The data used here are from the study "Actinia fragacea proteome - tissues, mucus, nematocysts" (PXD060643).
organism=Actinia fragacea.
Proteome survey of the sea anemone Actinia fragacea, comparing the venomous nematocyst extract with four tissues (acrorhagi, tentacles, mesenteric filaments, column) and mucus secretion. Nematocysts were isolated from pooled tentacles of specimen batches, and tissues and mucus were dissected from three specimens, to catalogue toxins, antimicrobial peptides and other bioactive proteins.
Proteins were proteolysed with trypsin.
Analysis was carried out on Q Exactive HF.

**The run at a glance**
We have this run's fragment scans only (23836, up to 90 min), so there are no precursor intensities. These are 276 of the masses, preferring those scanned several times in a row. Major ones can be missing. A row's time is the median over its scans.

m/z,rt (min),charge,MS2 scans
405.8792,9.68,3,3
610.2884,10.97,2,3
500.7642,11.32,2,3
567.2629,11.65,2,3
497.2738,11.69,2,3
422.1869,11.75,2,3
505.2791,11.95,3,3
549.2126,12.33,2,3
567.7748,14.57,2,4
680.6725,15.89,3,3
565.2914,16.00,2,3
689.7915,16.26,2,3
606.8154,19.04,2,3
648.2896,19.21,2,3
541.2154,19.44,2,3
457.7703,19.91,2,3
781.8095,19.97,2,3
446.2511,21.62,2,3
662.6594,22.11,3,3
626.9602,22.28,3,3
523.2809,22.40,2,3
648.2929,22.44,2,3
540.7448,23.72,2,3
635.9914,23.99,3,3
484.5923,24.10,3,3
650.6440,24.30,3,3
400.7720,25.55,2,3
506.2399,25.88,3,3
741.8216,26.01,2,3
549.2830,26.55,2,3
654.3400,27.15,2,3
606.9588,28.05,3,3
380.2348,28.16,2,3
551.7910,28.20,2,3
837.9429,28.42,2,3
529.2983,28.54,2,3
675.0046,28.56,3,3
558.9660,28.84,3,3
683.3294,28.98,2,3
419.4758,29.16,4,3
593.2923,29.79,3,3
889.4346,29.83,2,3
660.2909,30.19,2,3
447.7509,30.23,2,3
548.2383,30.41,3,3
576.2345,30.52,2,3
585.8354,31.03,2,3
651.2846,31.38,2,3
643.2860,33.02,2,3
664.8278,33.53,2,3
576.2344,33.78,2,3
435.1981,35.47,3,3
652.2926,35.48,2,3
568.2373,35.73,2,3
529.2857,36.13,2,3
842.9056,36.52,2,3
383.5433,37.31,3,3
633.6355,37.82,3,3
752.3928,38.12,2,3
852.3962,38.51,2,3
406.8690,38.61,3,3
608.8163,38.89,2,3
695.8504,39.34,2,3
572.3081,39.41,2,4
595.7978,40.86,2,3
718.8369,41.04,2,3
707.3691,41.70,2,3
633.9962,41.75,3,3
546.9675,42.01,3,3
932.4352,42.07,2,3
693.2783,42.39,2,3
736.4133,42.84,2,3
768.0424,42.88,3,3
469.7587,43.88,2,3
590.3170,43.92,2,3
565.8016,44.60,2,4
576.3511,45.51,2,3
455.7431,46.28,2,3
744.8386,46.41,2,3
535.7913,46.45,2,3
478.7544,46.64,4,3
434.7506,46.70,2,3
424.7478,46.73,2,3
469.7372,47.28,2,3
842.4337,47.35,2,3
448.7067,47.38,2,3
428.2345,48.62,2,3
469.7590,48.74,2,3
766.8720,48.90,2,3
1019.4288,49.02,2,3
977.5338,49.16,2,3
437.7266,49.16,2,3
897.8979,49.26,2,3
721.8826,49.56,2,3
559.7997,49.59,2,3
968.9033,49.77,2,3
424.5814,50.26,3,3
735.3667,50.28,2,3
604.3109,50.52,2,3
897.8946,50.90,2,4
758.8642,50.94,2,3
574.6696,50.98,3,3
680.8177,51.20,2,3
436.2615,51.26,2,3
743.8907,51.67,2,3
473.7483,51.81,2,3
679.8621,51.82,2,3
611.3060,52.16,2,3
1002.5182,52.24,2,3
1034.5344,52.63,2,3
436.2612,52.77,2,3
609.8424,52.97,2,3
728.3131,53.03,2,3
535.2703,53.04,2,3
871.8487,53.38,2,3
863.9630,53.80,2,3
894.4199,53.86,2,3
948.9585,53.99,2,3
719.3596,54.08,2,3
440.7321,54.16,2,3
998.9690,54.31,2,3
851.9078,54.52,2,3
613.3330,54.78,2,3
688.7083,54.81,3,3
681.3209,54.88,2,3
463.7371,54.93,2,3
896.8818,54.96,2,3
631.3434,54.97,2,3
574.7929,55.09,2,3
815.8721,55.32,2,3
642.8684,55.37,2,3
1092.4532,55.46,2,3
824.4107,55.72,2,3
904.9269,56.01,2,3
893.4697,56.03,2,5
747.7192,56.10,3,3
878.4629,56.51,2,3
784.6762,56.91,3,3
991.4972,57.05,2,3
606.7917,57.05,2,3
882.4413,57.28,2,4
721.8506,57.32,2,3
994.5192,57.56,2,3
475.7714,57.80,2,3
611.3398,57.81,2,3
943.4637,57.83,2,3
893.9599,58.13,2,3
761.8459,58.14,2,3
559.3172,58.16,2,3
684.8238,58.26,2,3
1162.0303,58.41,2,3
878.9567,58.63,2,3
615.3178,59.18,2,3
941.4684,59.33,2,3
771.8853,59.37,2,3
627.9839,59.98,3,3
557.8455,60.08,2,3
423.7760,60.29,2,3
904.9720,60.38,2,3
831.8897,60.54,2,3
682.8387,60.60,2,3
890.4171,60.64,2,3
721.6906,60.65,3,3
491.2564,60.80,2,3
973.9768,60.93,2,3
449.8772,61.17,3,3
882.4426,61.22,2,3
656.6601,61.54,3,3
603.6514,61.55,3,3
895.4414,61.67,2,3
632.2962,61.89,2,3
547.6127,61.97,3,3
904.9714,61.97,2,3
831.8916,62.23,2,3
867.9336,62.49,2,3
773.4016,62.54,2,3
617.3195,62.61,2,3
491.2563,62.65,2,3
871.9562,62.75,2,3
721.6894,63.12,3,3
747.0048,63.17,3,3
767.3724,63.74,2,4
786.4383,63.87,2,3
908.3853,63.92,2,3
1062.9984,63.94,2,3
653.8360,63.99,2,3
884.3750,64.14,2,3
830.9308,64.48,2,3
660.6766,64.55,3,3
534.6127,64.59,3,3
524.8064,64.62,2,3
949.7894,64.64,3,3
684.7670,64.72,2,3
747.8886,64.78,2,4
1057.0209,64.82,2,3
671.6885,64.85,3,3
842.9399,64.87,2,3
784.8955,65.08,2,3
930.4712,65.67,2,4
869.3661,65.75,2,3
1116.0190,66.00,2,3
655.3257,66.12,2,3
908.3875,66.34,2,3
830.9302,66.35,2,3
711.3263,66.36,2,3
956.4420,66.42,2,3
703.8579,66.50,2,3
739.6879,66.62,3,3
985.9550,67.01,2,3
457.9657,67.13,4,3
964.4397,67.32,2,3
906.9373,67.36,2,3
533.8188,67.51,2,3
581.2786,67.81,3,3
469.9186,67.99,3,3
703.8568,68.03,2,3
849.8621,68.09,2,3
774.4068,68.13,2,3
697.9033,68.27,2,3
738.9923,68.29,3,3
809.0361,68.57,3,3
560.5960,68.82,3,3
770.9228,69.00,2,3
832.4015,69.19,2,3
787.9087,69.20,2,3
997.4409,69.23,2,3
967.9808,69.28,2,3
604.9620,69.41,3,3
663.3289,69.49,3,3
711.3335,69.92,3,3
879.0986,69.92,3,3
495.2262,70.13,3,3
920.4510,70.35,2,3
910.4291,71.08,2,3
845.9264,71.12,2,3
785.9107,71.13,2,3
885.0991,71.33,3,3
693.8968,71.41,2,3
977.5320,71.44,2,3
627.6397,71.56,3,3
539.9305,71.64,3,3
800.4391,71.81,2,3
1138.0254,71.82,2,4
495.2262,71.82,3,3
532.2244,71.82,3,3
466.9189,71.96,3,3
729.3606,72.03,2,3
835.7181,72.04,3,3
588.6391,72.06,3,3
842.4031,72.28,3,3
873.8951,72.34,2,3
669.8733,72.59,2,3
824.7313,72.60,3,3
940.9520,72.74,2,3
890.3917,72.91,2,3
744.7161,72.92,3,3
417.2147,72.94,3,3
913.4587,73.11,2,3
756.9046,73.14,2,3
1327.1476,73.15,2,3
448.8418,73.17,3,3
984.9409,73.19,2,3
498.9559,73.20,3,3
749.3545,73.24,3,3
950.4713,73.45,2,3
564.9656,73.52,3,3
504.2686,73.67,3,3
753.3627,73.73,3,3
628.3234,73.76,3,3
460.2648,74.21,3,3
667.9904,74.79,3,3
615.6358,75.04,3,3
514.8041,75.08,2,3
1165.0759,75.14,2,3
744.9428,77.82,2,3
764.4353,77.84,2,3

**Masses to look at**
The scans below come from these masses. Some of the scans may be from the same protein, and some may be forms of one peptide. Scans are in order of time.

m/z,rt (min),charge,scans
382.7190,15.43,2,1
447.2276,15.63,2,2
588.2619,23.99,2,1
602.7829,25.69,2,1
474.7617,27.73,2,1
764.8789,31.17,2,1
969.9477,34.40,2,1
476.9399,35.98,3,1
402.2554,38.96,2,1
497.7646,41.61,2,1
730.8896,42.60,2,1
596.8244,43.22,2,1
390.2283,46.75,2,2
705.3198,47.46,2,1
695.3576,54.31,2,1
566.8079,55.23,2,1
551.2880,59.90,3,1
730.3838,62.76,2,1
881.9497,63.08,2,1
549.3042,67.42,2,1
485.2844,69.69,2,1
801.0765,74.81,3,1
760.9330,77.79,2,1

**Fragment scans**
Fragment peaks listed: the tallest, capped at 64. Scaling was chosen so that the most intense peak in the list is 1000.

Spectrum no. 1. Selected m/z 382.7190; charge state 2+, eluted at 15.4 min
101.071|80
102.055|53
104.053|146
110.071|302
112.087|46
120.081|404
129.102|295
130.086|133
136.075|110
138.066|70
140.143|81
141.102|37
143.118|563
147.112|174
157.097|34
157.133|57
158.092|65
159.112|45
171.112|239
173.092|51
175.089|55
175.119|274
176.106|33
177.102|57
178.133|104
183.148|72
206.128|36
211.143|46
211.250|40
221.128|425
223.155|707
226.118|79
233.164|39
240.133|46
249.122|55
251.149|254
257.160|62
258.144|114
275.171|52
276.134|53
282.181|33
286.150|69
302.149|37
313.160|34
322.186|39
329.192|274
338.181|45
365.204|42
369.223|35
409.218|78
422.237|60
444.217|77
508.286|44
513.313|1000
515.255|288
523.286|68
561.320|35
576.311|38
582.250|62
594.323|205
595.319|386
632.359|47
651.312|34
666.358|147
Peptide: AVATFQK, probability 0.98
Protein: Integrin alpha-9-like isoform X1 (LOC116307695, A0A6P8J1S0, Actinia tenebrosa)
Assignments:
| m/z | ion |
|---|---|
| 143.118 | a2 |
| 120.081 | F immonium |
| 129.102 | y1-H2O |
| 171.112 | b2 |
| 594.323 | y5 |
| 147.112 | y1 |
| 130.086 | y1-NH3 |
| 258.144 | y2-NH3 |
| 101.071 | Q immonium |
| 523.286 | y4 |
| 257.160 | y2-H2O |
| 422.237 | y3 |
| 275.171 | y2 |
| 576.311 | y5-H2O |

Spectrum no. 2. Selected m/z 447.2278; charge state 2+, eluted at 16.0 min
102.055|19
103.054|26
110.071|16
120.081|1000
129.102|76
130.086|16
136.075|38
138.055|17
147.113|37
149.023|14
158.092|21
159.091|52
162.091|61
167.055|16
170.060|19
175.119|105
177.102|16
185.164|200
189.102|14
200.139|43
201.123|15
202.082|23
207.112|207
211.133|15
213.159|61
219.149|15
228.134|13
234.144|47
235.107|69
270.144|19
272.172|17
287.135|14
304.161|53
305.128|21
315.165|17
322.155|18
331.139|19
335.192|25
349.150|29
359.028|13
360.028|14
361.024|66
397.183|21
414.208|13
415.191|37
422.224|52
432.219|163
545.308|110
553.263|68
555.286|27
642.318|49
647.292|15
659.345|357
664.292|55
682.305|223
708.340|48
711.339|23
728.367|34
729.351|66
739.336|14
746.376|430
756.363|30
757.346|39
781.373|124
Peptide: FSNIQER, probability 0.99
Protein: glycogenin glucosyltransferase (LOC116291870, A0A6P8HJB6, Actinia tenebrosa)
Assignments:
| m/z | ion |
|---|---|
| 120.081 | F immonium |
| 746.376 | y6 |
| 659.345 | y5 |
| 207.112 | a2 |
| 432.219 | y3 |
| 545.308 | y4 |
| 175.119 | y1 |
| 235.107 | b2 |
| 729.351 | y6-NH3 |
| 304.161 | y2 |
| 642.318 | y5-NH3 |
| 200.139 | internal-NI-CO |
| 415.191 | y3-NH3 |
| 728.367 | y6-H2O |
| 349.150 | b3 |
| 202.082 | internal-SN |
| 158.092 | y1-NH3 |
| 102.055 | E immonium |
| 331.139 | b3-H2O |
| 315.165 | internal-SNI |
| 287.135 | y2-NH3 |
| 414.208 | y3-H2O |
| 228.134 | internal-NI |
Looks chimeric with: IVEMSTSK, charge 2, m/z 447.73; its peaks: y1 147.113, b2 213.159, y2 234.144, y3 335.192, y4 422.224, y5 553.263, y6 682.305, y7 781.373

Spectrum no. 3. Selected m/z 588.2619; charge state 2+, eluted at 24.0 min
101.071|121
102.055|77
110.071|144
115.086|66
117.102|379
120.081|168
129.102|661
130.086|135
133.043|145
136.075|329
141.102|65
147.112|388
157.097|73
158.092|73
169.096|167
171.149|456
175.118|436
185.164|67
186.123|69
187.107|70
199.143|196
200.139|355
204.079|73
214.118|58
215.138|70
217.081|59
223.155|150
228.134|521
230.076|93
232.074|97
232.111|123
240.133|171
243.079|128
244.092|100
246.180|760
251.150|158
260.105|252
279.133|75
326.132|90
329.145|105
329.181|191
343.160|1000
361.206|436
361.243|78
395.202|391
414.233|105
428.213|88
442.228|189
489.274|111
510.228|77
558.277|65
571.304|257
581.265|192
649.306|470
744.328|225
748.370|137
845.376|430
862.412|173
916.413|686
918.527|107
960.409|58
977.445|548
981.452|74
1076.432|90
Peptide: VC[Carbamidomethyl]ATYADGYR, probability 0.99
Protein: Uncharacterized protein LOC116291504 (LOC116291504, A0A6P8HPF1, Actinia tenebrosa)
Assignments:
| m/z | ion |
|---|---|
| 916.413 | y8 |
| 175.118 | y1 |
| 845.376 | y7 |
| 395.202 | y3 |
| 136.075 | Y immonium |
| 260.105 | b2 |
| 744.328 | y6 |
| 581.265 | y5 |
| 133.043 | C(cam) immonium |
| 232.111 | a2 |
| 244.092 | internal-ADG |
| 1076.432 | y9 |
| 510.228 | y4 |
| 158.092 | y1-NH3 |
Looks chimeric with: VVDNVC[Carbamidomethyl]GAVSR, charge 2, m/z 588.29; its peaks: b2 199.143, b4 428.213, y5 489.274, y6 649.306, y7 748.370, y8 862.412, y9 977.445

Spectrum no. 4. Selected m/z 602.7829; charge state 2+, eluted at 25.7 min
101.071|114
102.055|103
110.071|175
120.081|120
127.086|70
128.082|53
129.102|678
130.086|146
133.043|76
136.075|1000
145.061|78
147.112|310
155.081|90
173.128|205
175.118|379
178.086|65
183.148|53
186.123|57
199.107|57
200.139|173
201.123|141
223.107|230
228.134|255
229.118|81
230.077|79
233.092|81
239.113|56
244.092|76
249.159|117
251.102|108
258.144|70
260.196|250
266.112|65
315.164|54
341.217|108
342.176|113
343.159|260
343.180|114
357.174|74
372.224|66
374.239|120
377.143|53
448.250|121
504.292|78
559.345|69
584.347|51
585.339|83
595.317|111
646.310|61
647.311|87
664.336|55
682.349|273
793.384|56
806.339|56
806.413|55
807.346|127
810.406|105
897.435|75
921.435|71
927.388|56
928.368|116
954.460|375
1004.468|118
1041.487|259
Peptide: YSGSQSFSVSR, probability 0.99
Protein: Amyloid beta A4 precursor protein-binding family B member 1-interacting protein-like isoform X1 (LOC116301329, A0A6P8IHR6, Actinia tenebrosa)
Assignments:
| m/z | ion |
|---|---|
| 136.075 | Y immonium |
| 175.118 | y1 |
| 954.460 | y9 |
| 682.349 | y6 |
| 1041.487 | y10 |
| 223.107 | a2 |
| 448.250 | y4 |
| 120.081 | F immonium |
| 101.071 | Q immonium |
| 595.317 | y5 |
| 251.102 | b2 |
| 810.406 | y7 |
| 233.092 | b2-H2O |
| 897.435 | y8 |
| 793.384 | y7-NH3 |
| 664.336 | y6-H2O |
| 377.143 | b4-H2O |

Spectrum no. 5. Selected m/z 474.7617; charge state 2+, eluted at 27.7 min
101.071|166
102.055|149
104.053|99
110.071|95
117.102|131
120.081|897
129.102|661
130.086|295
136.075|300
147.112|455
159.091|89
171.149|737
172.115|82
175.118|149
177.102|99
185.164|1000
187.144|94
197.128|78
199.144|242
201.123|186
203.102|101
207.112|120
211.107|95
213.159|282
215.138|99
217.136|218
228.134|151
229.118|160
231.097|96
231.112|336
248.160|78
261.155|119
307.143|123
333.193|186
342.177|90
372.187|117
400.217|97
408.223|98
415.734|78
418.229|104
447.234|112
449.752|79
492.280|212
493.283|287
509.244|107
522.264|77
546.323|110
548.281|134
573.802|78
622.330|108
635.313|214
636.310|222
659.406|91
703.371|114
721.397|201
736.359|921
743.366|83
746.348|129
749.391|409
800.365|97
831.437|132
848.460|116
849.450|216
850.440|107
Peptide: VLTSTNWK, probability 0.99
Protein: Tyrosine-protein kinase (LOC116286656, A0A6P8H119, Actinia tenebrosa)
Assignments:
| m/z | ion |
|---|---|
| 185.164 | a2 |
| 736.359 | y6 |
| 129.102 | y1-H2O |
| 147.112 | y1 |
| 130.086 | y1-NH3 |
| 213.159 | b2 |
| 849.450 | y7 |
| 635.313 | y5 |
| 333.193 | y2 |
| 548.281 | y4 |
| 831.437 | y7-H2O |
| 447.234 | y3 |
| 159.091 | W immonium |

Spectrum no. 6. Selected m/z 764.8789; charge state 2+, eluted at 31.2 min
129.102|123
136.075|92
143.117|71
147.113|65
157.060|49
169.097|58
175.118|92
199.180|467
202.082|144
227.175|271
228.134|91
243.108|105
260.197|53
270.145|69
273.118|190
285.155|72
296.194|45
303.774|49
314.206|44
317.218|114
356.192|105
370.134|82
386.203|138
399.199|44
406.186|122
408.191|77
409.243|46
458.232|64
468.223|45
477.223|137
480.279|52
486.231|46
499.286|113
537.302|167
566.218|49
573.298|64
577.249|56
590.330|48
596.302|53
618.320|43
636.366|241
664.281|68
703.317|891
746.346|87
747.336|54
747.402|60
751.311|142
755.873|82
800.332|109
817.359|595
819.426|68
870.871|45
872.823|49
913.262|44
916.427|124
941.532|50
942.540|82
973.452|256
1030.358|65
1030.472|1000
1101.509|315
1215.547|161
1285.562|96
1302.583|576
Peptide: LISNAGGVNPEAC[Carbamidomethyl]AR, probability 0.99
Protein: Uncharacterized protein LOC116291504 (LOC116291504, A0A6P8HPF1, Actinia tenebrosa)
Assignments:
| m/z | ion |
|---|---|
| 1030.472 | y10 |
| 703.317 | y6 |
| 817.359 | y7 |
| 1302.583 | y13 |
| 199.180 | a2 |
| 1101.509 | y11 |
| 227.175 | b2 |
| 973.452 | y9 |
| 273.118 | internal-SNA |
| 1215.547 | y12 |
| 202.082 | internal-SN |
| 386.203 | internal-ISNA |
| 477.223 | y4 |
| 916.427 | y8 |
| 406.186 | y3 |
| 499.286 | b5 |
| 800.332 | y7-NH3 |
| 243.108 | internal-NAG |
| 1285.562 | y13-NH3 |
| 175.118 | y1 |
| 755.873 | prec-H2O++ |
| 285.155 | internal-AGGV |
| 596.302 | b7-NH3 |
| 296.194 | b3-H2O |
| 314.206 | b3 |

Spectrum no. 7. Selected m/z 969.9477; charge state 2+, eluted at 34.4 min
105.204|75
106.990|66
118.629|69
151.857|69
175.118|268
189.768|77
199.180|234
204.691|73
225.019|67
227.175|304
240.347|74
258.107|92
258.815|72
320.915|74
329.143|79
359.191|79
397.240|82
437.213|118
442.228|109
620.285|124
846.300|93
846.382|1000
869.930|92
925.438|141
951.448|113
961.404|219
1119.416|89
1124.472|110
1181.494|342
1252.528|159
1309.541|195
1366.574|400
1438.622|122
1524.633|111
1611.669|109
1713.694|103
Peptide: LLTSSAGGAGYDPENEETK, probability 0.99
Protein: BTB/POZ domain-containing protein KCTD8-like (LOC116293652, A0A6P8HWL6, Actinia tenebrosa)
Assignments:
| m/z | ion |
|---|---|
| 846.382 | y7 |
| 1366.574 | y13 |
| 1181.494 | y10 |
| 227.175 | b2 |
| 199.180 | a2 |
| 961.404 | y8 |
| 1309.541 | y12 |
| 1252.528 | y11 |
| 620.285 | y5 |
| 1524.633 | y15 |
| 1124.472 | y9 |
| 1611.669 | y16 |
| 397.240 | b4-H2O |
| 359.191 | y3-H2O |

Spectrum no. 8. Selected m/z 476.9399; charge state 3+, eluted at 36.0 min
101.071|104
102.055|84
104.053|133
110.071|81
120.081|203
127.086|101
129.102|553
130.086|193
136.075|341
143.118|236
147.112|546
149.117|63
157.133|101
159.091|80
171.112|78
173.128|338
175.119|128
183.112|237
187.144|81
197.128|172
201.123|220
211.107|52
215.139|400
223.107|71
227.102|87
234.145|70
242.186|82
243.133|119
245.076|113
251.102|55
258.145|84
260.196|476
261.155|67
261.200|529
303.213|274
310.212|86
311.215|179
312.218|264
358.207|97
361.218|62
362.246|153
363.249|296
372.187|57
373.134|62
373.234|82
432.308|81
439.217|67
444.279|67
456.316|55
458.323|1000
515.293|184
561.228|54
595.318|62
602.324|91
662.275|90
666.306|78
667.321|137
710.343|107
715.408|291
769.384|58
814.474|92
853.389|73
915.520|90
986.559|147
Peptide: IETVATVSIPDKR, probability 0.99
Protein: Integrin alpha-9-like isoform X1 (LOC116307695, A0A6P8J1S0, Actinia tenebrosa)
Assignments:
| m/z | ion |
|---|---|
| 215.139 | a2 |
| 715.408 | y6 |
| 303.213 | y2 |
| 515.293 | y4 |
| 986.559 | y9 |
| 175.119 | y1 |
| 243.133 | b2 |
| 358.207 | y6++ |
| 814.474 | y7 |
| 915.520 | y8 |
| 102.055 | E immonium |

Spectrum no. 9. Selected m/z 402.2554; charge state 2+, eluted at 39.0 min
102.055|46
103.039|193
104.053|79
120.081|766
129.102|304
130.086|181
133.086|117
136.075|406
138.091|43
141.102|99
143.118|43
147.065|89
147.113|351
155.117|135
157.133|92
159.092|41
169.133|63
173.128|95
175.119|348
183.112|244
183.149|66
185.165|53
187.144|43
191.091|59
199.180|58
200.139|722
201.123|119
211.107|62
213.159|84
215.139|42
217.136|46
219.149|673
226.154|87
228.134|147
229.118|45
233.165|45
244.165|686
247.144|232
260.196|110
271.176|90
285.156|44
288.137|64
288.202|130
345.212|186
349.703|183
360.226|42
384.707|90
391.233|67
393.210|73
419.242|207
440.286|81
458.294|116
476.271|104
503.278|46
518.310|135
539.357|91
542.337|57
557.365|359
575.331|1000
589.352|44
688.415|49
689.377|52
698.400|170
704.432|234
Peptide: VFVLTPK, probability 0.99
Protein: Tyrosine-protein kinase (LOC116286656, A0A6P8H119, Actinia tenebrosa)
Assignments:
| m/z | ion |
|---|---|
| 120.081 | F immonium |
| 244.165 | y2 |
| 219.149 | a2 |
| 557.365 | y5 |
| 147.113 | y1 |
| 129.102 | y1-H2O |
| 704.432 | y6 |
| 247.144 | b2 |
| 345.212 | y3 |
| 130.086 | y1-NH3 |
| 458.294 | y4 |
| 539.357 | y5-H2O |
| 226.154 | y2-H2O |
| 440.286 | y4-H2O |
| 542.337 | b5-H2O |
| 360.226 | internal-FVL |
Looks chimeric with: NLGVMLR, charge 2, m/z 401.73; its peaks: y1 175.119, b2 228.134, b3 285.156, y2 288.202, y3 419.242, y4 518.310, y5 575.331, y6 688.415

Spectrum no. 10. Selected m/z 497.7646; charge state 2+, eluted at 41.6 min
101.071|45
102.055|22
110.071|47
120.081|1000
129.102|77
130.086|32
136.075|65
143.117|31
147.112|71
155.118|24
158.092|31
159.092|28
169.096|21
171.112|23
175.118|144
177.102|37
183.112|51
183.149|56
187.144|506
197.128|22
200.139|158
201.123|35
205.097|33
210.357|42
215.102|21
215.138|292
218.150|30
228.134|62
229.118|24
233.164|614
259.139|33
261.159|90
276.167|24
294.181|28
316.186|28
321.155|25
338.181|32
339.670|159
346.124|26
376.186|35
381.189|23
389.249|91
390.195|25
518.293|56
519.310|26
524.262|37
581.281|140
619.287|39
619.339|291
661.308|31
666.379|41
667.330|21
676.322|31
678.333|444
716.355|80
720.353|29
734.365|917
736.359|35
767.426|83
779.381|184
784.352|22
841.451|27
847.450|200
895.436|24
Peptide: FLDTELTR, probability 0.99
Protein: Protein LONG AFTER FAR-RED 3-like (LOC116297301, A0A6P8I8H4, Actinia tenebrosa)
Assignments:
| m/z | ion |
|---|---|
| 120.081 | F immonium |
| 734.365 | y6 |
| 233.164 | a2 |
| 187.144 | internal-LT-CO |
| 215.138 | internal-LT |
| 619.339 | y5 |
| 847.450 | y7 |
| 175.118 | y1 |
| 389.249 | y3 |
| 261.159 | b2 |
| 716.355 | y6-H2O |
| 518.293 | y4 |
| 201.123 | internal-LD-CO |
| 376.186 | b3 |
| 259.139 | y2-NH3 |
| 158.092 | y1-NH3 |
| 346.124 | internal-DTE |
| 276.167 | y2 |
| 229.118 | internal-LD |
| 102.055 | E immonium |
| 197.128 | internal-LT-H2O |

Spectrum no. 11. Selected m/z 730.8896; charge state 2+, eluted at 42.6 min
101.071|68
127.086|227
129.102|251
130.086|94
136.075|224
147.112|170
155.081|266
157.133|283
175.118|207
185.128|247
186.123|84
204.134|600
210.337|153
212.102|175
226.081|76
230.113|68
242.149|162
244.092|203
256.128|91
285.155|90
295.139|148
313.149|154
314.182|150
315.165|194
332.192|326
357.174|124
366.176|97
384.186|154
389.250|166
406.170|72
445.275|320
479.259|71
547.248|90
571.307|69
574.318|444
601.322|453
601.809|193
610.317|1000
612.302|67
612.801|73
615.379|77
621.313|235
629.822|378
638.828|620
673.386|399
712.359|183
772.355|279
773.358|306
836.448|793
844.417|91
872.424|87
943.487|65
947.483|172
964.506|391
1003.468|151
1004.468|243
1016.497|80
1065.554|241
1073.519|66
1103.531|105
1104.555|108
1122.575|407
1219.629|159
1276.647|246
Peptide: LAGPGTQYVELQGK, probability 0.99
Protein: Protein LONG AFTER FAR-RED 3-like (LOC116297301, A0A6P8I8H4, Actinia tenebrosa)
Assignments:
| m/z | ion |
|---|---|
| 610.317 | y11++ |
| 836.448 | y7 |
| 638.828 | y12++ |
| 204.134 | y2 |
| 574.318 | y5 |
| 1122.575 | y10 |
| 673.386 | y6 |
| 964.506 | y8 |
| 629.822 | y12-H2O++ |
| 332.192 | y3 |
| 445.275 | y4 |
| 157.133 | a2 |
| 155.081 | internal-GP |
| 129.102 | y1-H2O |
| 185.128 | b2 |
| 1276.647 | y12 |
| 1065.554 | y9 |
| 127.086 | internal-GP-CO |
| 136.075 | Y immonium |
| 315.165 | y3-NH3 |
| 601.809 | y11-NH3++ |
| 212.102 | internal-GPG |
| 947.483 | y8-NH3 |
| 147.112 | y1 |
| 242.149 | b3 |
| 1219.629 | y11 |
| 313.149 | internal-GPGT |
| 384.186 | internal-PGTQ |
| 314.182 | y3-H2O |
| 1104.555 | y10-H2O |
| 130.086 | y1-NH3 |
| 256.128 | internal-PGT |
| 547.248 | internal-PGTQY |
| 186.123 | y2-H2O |
| 1016.497 | b10 |
| 479.259 | b6-H2O |
| 230.113 | internal-TQ |
| 101.071 | Q immonium |

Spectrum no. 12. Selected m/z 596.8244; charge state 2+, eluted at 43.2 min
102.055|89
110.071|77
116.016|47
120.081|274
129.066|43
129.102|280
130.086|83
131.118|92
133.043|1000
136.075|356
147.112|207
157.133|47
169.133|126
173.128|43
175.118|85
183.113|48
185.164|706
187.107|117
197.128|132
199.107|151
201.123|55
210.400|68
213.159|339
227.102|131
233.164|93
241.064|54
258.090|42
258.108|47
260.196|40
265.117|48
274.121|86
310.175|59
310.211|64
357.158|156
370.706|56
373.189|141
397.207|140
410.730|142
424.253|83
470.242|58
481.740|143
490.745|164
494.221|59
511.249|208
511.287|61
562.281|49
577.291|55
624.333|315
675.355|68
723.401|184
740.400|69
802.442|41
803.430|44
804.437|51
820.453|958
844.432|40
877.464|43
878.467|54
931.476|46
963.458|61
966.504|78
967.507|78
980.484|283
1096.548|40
Peptide: VLC[Carbamidomethyl]PVLNSYK, probability 0.99
Protein: Integrin alpha-9-like isoform X1 (LOC116307695, A0A6P8J1S0, Actinia tenebrosa)
Assignments:
| m/z | ion |
|---|---|
| 133.043 | C(cam) immonium |
| 820.453 | y7 |
| 185.164 | a2 |
| 136.075 | Y immonium |
| 213.159 | b2 |
| 624.333 | y5 |
| 980.484 | y8 |
| 129.102 | y1-H2O |
| 511.249 | y4 |
| 147.112 | y1 |
| 723.401 | y6 |
| 490.745 | y8++ |
| 357.158 | internal-C[Carbamidomethyl]PV |
| 481.740 | y8-H2O++ |
| 410.730 | y7++ |
| 373.189 | b3 |
| 397.207 | y3 |
| 197.128 | internal-PV |
| 169.133 | internal-PV-CO |
| 274.121 | internal-LC[Carbamidomethyl] |
| 424.253 | internal-PVLN |
| 130.086 | y1-NH3 |
| 310.211 | internal-PVL |
| 511.287 | internal-PVLNS |
| 963.458 | y8-NH3 |
| 494.221 | y4-NH3 |
| 310.175 | y2 |
| 470.242 | b4 |
| 803.430 | y7-NH3 |
| 258.090 | internal-C[Carbamidomethyl]P |
| 802.442 | y7-H2O |

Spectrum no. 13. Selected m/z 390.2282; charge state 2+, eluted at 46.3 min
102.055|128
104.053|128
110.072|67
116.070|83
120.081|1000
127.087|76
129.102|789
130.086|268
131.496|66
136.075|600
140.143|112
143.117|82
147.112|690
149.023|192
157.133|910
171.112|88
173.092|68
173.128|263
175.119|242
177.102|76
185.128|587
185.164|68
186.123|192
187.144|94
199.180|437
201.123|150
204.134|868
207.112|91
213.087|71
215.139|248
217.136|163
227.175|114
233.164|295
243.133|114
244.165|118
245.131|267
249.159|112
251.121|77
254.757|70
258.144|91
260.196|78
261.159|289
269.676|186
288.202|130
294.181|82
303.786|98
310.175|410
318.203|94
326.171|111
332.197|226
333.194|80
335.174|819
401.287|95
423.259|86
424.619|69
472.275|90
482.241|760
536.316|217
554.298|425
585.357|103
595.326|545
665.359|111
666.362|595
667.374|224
Peptide: LAIFMGK, probability 0.99
Protein: Acyl-CoA dehydrogenase family member 10-like (LOC116292790, A0A6P8HTJ2, Actinia tenebrosa)
Assignments:
| m/z | ion |
|---|---|
| 120.081 | F immonium |
| 157.133 | a2 |
| 204.134 | y2 |
| 335.174 | y3 |
| 129.102 | y1-H2O |
| 482.241 | y4 |
| 147.112 | y1 |
| 666.362 | y6 |
| 185.128 | b2 |
| 595.326 | y5 |
| 233.164 | internal-IF-CO |
| 261.159 | internal-IF |
| 130.086 | y1-NH3 |
| 332.197 | internal-AIF |
| 186.123 | y2-H2O |
| 104.053 | M immonium |

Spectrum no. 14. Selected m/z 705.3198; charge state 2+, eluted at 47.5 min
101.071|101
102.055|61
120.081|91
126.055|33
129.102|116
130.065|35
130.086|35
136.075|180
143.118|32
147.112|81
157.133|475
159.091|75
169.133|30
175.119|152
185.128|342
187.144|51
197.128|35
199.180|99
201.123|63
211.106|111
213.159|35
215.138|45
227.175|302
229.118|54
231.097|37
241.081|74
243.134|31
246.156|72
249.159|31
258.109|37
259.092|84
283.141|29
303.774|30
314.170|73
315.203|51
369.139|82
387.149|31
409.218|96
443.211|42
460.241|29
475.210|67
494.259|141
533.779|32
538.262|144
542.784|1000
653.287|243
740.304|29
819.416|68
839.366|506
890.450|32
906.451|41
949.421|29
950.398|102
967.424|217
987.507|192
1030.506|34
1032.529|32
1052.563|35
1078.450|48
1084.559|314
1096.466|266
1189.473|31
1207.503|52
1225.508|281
Peptide: ALEEQWDEYAR, probability 0.99
Protein: a variant or close relative of Protein LONG AFTER FAR-RED 3-like (LOC116297301, A0A6P8I8H4, Actinia tenebrosa)
Assignments:
| m/z | ion |
|---|---|
| 839.366 | y6 |
| 157.133 | a2 |
| 185.128 | b2 |
| 1225.508 | y9 |
| 1096.466 | y8 |
| 653.287 | y5 |
| 967.424 | y7 |
| 136.075 | Y immonium |
| 175.119 | y1 |
| 538.262 | y4 |
| 950.398 | y7-NH3 |
| 101.071 | Q immonium |
| 409.218 | y3 |
| 259.092 | internal-EE |
| 369.139 | internal-EEQ-H2O |
| 159.091 | W immonium |
| 241.081 | internal-EE-H2O |
| 314.170 | b3 |
| 246.156 | y2 |
| 475.210 | y7-H2O++ |
| 102.055 | E immonium |
| 1207.503 | y9-H2O |
| 1078.450 | y8-H2O |
| 215.138 | internal-LE-CO |
| 443.211 | b4 |
| 258.109 | internal-EQ |
| 231.097 | internal-EE-CO |
| 387.149 | internal-EEQ |
| 243.134 | internal-LE |
| 949.421 | y7-H2O |

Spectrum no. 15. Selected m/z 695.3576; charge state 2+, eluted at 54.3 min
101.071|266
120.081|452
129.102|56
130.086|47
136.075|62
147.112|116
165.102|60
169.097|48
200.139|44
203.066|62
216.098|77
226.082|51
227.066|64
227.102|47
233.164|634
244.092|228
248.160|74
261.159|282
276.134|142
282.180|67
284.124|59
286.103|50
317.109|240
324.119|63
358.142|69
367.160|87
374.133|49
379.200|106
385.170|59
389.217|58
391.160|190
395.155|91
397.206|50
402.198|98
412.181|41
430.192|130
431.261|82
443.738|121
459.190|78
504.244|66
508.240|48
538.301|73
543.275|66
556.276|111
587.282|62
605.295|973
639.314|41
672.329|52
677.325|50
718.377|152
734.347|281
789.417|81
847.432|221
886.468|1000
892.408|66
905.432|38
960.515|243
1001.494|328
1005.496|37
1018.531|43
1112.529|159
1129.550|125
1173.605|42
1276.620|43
Peptide: IFQDPALPEMTK, probability 0.99
Protein: Acyl-CoA dehydrogenase family member 10-like (LOC116292790, A0A6P8HTJ2, Actinia tenebrosa)
Assignments:
| m/z | ion |
|---|---|
| 886.468 | y8 |
| 605.295 | y5 |
| 233.164 | a2 |
| 120.081 | F immonium |
| 1001.494 | y9 |
| 261.159 | b2 |
| 101.071 | Q immonium |
| 244.092 | internal-QD |
| 391.160 | internal-FQD |
| 1112.529 | y10-NH3 |
| 718.377 | y6 |
| 276.134 | internal-FQ |
| 1129.550 | y10 |
| 443.738 | y8++ |
| 147.112 | y1 |
| 556.276 | y10-H2O++ |
| 379.200 | y3 |
| 789.417 | y7 |
| 459.190 | internal-PEMT |
| 216.098 | internal-QD-CO |
| 248.160 | y2 |
| 358.142 | internal-PEM |
| 282.180 | internal-PAL |
| 504.244 | b4 |
| 587.282 | y5-H2O |
| 284.124 | internal-DPA |
| 389.217 | b3 |
| 129.102 | y1-H2O |
| 672.329 | b6 |
| 397.206 | internal-DPAL |
| 169.097 | internal-PA |
| 508.240 | y4 |
| 227.102 | internal-PE |
| 130.086 | y1-NH3 |
| 1276.620 | y11 |
| 412.181 | internal-QDPA |
| 639.314 | internal-PALPEM |

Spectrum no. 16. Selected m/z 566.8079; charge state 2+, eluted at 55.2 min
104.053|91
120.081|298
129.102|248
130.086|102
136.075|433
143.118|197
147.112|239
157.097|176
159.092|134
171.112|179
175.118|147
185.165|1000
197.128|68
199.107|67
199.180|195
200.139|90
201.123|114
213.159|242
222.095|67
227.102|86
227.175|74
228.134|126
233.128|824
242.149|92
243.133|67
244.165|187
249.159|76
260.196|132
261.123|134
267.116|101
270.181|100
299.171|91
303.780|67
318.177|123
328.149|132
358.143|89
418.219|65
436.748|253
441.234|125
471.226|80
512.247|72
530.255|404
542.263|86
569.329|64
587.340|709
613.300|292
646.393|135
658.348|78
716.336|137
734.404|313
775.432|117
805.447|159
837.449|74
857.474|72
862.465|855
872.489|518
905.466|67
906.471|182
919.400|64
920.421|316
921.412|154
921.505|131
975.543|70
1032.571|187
Peptide: PYPEMLAAIK, probability 0.99
Protein: Acyl-CoA dehydrogenase family member 10-like (LOC116292790, A0A6P8HTJ2, Actinia tenebrosa)
Assignments:
| m/z | ion |
|---|---|
| 233.128 | a2 |
| 872.489 | y8 |
| 136.075 | Y immonium |
| 613.300 | internal-PEMLAA |
| 436.748 | y8++ |
| 129.102 | y1-H2O |
| 147.112 | y1 |
| 646.393 | y6 |
| 261.123 | b2 |
| 260.196 | y2 |
| 775.432 | y7 |
| 130.086 | y1-NH3 |
| 104.053 | M immonium |
| 358.143 | internal-PEM |
| 542.263 | internal-PEMLA |
| 471.226 | internal-PEML |

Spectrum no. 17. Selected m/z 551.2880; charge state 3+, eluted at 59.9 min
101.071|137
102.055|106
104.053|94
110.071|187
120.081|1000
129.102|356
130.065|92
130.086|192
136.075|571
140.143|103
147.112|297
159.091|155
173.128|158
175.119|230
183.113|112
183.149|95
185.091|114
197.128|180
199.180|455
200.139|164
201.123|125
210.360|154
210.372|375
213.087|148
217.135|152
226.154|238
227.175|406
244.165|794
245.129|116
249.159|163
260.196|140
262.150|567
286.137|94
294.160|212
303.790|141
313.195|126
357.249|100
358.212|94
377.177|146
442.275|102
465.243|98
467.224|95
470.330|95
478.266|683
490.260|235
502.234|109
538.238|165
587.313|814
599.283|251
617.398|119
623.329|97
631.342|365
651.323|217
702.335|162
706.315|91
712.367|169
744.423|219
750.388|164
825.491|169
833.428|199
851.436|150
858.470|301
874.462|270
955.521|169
Peptide: VWDHLVTVDPLDSR, probability 0.99
Protein: glycogenin glucosyltransferase (LOC116291870, A0A6P8HJB6, Actinia tenebrosa)
Assignments:
| m/z | ion |
|---|---|
| 587.313 | y5 |
| 262.150 | y2 |
| 490.260 | y4 |
| 175.119 | y1 |
| 651.323 | b5 |
| 294.160 | y5++ |
| 833.428 | b7-H2O |
| 110.071 | H immonium |
| 538.238 | b4 |
| 750.388 | b6 |
| 702.335 | y6 |
| 159.091 | W immonium |
| 851.436 | b7 |
| 377.177 | y3 |
| 465.243 | internal-DHLV |
| 623.329 | a5 |
Looks chimeric with: FPDC[Carbamidomethyl]ILLPK, charge 2, m/z 551.80; its peaks: y1 147.112, y2 244.165, b2 245.129, y3 357.249, y4 470.330, y7 858.470, y8 955.521

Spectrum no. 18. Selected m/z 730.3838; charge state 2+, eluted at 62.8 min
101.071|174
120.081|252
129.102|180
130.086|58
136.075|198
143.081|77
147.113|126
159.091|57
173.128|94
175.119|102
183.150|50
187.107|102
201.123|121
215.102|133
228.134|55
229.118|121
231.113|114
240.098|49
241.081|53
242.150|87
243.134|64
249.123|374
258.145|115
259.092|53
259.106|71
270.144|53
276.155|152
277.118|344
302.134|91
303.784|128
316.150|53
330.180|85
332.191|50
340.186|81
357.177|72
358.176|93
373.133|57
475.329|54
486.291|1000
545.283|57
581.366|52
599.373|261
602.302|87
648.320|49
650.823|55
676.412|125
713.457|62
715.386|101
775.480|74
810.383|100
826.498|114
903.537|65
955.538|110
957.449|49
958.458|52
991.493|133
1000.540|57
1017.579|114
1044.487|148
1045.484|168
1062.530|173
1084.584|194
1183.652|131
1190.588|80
Peptide: EFVEENILPIEK, probability 0.90
Protein: Acyl-CoA dehydrogenase family member 10-like (LOC116292790, A0A6P8HTJ2, Actinia tenebrosa)
Assignments:
| m/z | ion |
|---|---|
| 486.291 | y4 |
| 249.123 | a2 |
| 277.118 | b2 |
| 599.373 | y5 |
| 120.081 | F immonium |
| 1084.584 | y9 |
| 129.102 | y1-H2O |
| 276.155 | y2 |
| 1183.652 | y10 |
| 147.113 | y1 |
| 229.118 | internal-VE |
| 201.123 | internal-VE-CO |
| 258.145 | y2-H2O |
| 826.498 | y7 |
| 955.538 | y8 |
| 358.176 | b3-H2O |
| 340.186 | internal-PIE |
| 357.177 | internal-ENI |
| 259.106 | b2-H2O |
| 243.134 | internal-IE |
| 130.086 | y1-NH3 |
| 373.133 | internal-EEN |
| 228.134 | internal-NI |
| 259.092 | internal-EE |
| 241.081 | internal-EE-H2O |
| 581.366 | y5-H2O |
| 958.458 | b8-NH3 13C |
| 957.449 | b8-NH3 |
Looks chimeric with: DSLQNQVFLLQR, charge 2, m/z 730.90; its peaks: y1 175.119, b3 316.150, y5 676.412, y6 775.480, y7 903.537, y8 1017.579

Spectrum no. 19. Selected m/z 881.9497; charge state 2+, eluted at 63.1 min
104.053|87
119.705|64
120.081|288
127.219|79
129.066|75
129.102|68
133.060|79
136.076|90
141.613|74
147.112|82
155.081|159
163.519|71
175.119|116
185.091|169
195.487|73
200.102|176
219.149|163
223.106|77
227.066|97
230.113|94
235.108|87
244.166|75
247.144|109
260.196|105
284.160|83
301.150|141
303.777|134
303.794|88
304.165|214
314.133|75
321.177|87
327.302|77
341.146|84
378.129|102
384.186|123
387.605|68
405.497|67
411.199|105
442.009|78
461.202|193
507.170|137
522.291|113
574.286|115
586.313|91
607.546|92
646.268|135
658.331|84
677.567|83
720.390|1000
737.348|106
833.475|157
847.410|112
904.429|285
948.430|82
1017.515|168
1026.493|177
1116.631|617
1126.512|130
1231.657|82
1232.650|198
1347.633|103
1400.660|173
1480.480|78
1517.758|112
Peptide: unidentified

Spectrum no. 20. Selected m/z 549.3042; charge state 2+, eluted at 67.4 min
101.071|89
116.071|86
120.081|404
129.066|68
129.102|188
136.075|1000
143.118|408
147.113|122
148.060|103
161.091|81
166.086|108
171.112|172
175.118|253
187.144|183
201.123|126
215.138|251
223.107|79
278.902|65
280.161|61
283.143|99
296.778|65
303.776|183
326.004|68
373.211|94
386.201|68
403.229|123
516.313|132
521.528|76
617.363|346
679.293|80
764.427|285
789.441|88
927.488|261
Peptide: GIYFTLLDR, probability 0.99
Protein: Acyl-CoA dehydrogenase family member 10-like (LOC116292790, A0A6P8HTJ2, Actinia tenebrosa)
Assignments:
| m/z | ion |
|---|---|
| 136.075 | Y immonium |
| 143.118 | a2 |
| 120.081 | F immonium |
| 617.363 | y5 |
| 764.427 | y6 |
| 927.488 | y7 |
| 175.118 | y1 |
| 215.138 | internal-TL |
| 187.144 | internal-TL-CO |
| 171.112 | b2 |
| 516.313 | y4 |
| 403.229 | y3 |
| 386.201 | y3-NH3 |

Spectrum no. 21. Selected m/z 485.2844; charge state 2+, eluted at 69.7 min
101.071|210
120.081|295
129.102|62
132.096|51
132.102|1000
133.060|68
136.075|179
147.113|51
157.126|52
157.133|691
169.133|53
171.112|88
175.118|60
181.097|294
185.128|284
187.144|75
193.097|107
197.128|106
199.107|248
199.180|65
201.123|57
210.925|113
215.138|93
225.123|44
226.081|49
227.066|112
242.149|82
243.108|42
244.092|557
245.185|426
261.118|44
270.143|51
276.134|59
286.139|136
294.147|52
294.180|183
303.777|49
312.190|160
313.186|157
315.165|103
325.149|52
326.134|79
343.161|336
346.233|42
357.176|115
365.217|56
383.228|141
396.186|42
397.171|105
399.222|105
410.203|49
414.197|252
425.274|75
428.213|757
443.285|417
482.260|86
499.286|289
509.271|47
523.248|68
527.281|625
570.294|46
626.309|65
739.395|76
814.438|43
Peptide: AIQDVPTLI, probability 0.99
Protein: glycogenin glucosyltransferase (LOC116291870, A0A6P8HJB6, Actinia tenebrosa)
Assignments:
| m/z | ion |
|---|---|
| 132.102 | y1 |
| 428.213 | b4 |
| 157.133 | a2 |
| 527.281 | b5 |
| 244.092 | internal-QD |
| 245.185 | y2 |
| 443.285 | y4 |
| 343.161 | internal-QDV |
| 181.097 | internal-PT-H2O |
| 499.286 | a5 |
| 185.128 | b2 |
| 199.107 | internal-PT |
| 101.071 | Q immonium |
| 294.180 | internal-PTL-H2O |
| 312.190 | internal-PTL |
| 313.186 | b3 |
| 357.176 | internal-IQD |
| 197.128 | internal-VP |
| 215.138 | internal-TL |
| 171.112 | internal-PT-CO |
| 242.149 | internal-IQ |
| 425.274 | y4-H2O |
| 187.144 | internal-TL-CO |
| 169.133 | internal-VP-CO |
| 410.203 | b4-H2O |
| 509.271 | b5-H2O |
| 346.233 | y3 |

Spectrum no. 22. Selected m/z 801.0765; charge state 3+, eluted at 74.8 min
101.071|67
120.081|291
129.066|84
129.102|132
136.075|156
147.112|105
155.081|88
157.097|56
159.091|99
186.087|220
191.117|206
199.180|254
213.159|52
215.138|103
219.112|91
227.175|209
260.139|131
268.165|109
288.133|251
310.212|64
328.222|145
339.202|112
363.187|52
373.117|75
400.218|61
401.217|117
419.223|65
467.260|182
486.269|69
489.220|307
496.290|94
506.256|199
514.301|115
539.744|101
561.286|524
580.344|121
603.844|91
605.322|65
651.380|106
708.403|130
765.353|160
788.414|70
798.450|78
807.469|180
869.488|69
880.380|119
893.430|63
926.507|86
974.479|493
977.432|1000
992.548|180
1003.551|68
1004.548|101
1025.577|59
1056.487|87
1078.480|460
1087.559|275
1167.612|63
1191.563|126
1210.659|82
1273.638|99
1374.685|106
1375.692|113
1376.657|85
Peptide: DIPAMDRLITWLGENIPTSEK as its M+2 isotope, probability 0.90
Protein: Acyl-CoA dehydrogenase family member 10-like (LOC116292790, A0A6P8HTJ2, Actinia tenebrosa)
Assignments:
| m/z | ion |
|---|---|
| 561.286 | y5 |
| 974.479 | y9 |
| 1087.559 | y10 |
| 129.102 | y1-H2O |
| 1375.692 | y12 13C |
| 1374.685 | y12 |
| 147.112 | y1 |
| 159.091 | W immonium |
| 1273.638 | y11 |
| 788.414 | y7 |
| 363.187 | y3 |

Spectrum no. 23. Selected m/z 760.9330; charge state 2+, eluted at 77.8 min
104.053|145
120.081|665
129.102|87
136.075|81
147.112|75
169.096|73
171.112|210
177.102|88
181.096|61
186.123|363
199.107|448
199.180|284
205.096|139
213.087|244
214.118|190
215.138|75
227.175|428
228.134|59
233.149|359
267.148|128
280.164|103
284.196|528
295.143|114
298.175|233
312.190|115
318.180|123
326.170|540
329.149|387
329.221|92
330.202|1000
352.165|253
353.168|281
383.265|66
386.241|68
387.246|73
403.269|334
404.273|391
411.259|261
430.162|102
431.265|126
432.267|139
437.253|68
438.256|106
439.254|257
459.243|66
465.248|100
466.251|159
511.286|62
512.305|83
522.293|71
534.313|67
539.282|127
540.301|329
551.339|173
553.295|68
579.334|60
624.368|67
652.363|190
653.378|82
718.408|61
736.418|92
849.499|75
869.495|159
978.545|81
Peptide: NVPDILPSIIEPTL, probability 0.90
Protein: Uncharacterized protein LOC116291504 (LOC116291504, A0A6P8HPF1, Actinia tenebrosa)
Assignments:
| m/z | ion |
|---|---|
| 330.202 | y3 |
| 326.170 | internal-PDI |
| 186.123 | a2 |
| 233.149 | y2 |
| 540.301 | internal-PSIIE |
| 411.259 | internal-ILPS |
| 439.254 | internal-PDIL |
| 298.175 | internal-LPS |
| 652.363 | b6 |
| 214.118 | b2 |
| 869.495 | y8 |
| 539.282 | b5 |
| 312.190 | y3-H2O |
| 280.164 | internal-LPS-H2O |
| 215.138 | y2-H2O |
| 624.368 | a6 |
| 459.243 | y4 |
| 511.286 | a5 |

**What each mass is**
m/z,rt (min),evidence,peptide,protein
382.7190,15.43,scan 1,AVATFQK,Integrin alpha-9-like isoform X1 (A0A6P8J1S0)
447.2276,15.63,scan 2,FSNIQER,glycogenin glucosyltransferase (A0A6P8HJB6)
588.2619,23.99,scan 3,VC[Carbamidomethyl]ATYADGYR,Uncharacterized protein LOC116291504 (A0A6P8HPF1)
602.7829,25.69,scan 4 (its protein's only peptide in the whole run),YSGSQSFSVSR,Amyloid beta A4 precursor protein-binding family B member 1-interacting protein-like isoform X1 (A0A6P8IHR6) (rests on one peptide)
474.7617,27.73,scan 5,VLTSTNWK,Tyrosine-protein kinase (A0A6P8H119)
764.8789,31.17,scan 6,LISNAGGVNPEAC[Carbamidomethyl]AR,Uncharacterized protein LOC116291504 (A0A6P8HPF1)
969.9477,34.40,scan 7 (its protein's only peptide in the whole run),LLTSSAGGAGYDPENEETK,BTB/POZ domain-containing protein KCTD8-like (A0A6P8HWL6) (rests on one peptide)
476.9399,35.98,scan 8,IETVATVSIPDKR,Integrin alpha-9-like isoform X1 (A0A6P8J1S0)
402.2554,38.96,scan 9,VFVLTPK,Tyrosine-protein kinase (A0A6P8H119)
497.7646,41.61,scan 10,FLDTELTR,Protein LONG AFTER FAR-RED 3-like (A0A6P8I8H4)
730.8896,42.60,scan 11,LAGPGTQYVELQGK,Protein LONG AFTER FAR-RED 3-like (A0A6P8I8H4)
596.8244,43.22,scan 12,VLC[Carbamidomethyl]PVLNSYK,Integrin alpha-9-like isoform X1 (A0A6P8J1S0)
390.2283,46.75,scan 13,LAIFMGK,Acyl-CoA dehydrogenase family member 10-like (A0A6P8HTJ2)
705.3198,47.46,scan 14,ALEEQWDEYAR,a variant or close relative of Protein LONG AFTER FAR-RED 3-like (A0A6P8I8H4)
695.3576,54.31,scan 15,IFQDPALPEMTK,Acyl-CoA dehydrogenase family member 10-like (A0A6P8HTJ2)
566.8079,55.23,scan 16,PYPEMLAAIK,Acyl-CoA dehydrogenase family member 10-like (A0A6P8HTJ2)
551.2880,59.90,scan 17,VWDHLVTVDPLDSR,glycogenin glucosyltransferase (A0A6P8HJB6)
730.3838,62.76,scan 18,EFVEENILPIEK,Acyl-CoA dehydrogenase family member 10-like (A0A6P8HTJ2)
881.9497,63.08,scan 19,not assigned,-
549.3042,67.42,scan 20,GIYFTLLDR,Acyl-CoA dehydrogenase family member 10-like (A0A6P8HTJ2)
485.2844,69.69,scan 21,AIQDVPTLI,glycogenin glucosyltransferase (A0A6P8HJB6)
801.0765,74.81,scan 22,DIPAMDRLITWLGENIPTSEK as its M+2 isotope,Acyl-CoA dehydrogenase family member 10-like (A0A6P8HTJ2)
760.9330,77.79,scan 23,NVPDILPSIIEPTL,Uncharacterized protein LOC116291504 (A0A6P8HPF1)

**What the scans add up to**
- Scans 1, 8 and 12: 3 peptides of Integrin alpha-9-like isoform X1 (LOC116307695, A0A6P8J1S0, Actinia tenebrosa). These scans cover residues 607-616, 622-628 and 937-949 of its 1033 residues.
- Scans 2, 17 and 21: 3 peptides of glycogenin glucosyltransferase (LOC116291870, A0A6P8HJB6, Actinia tenebrosa). These scans cover residues 59-72, 420-426 and 438-446 of its 446 residues.
- Scans 3, 6 and 23: 3 peptides of Uncharacterized protein LOC116291504 (LOC116291504, A0A6P8HPF1, Actinia tenebrosa). These scans cover residues 138-152, 370-379 and 662-675 of its 675 residues.
- Scans 5 and 9: 2 peptides of Tyrosine-protein kinase (LOC116286656, A0A6P8H119, Actinia tenebrosa). These scans cover residues 26-33 and 36-42 of its 637 residues.
- Scans 10, 11 and 14: 3 peptides of Protein LONG AFTER FAR-RED 3-like (LOC116297301, A0A6P8I8H4, Actinia tenebrosa) or of its close relatives.
- Scans 13, 15, 16, 18, 20 and 22: 6 peptides of Acyl-CoA dehydrogenase family member 10-like (LOC116292790, A0A6P8HTJ2, Actinia tenebrosa). These scans cover residues 126-135, 184-192, 363-374, 429-449, 643-654 and 808-814 of its 1032 residues.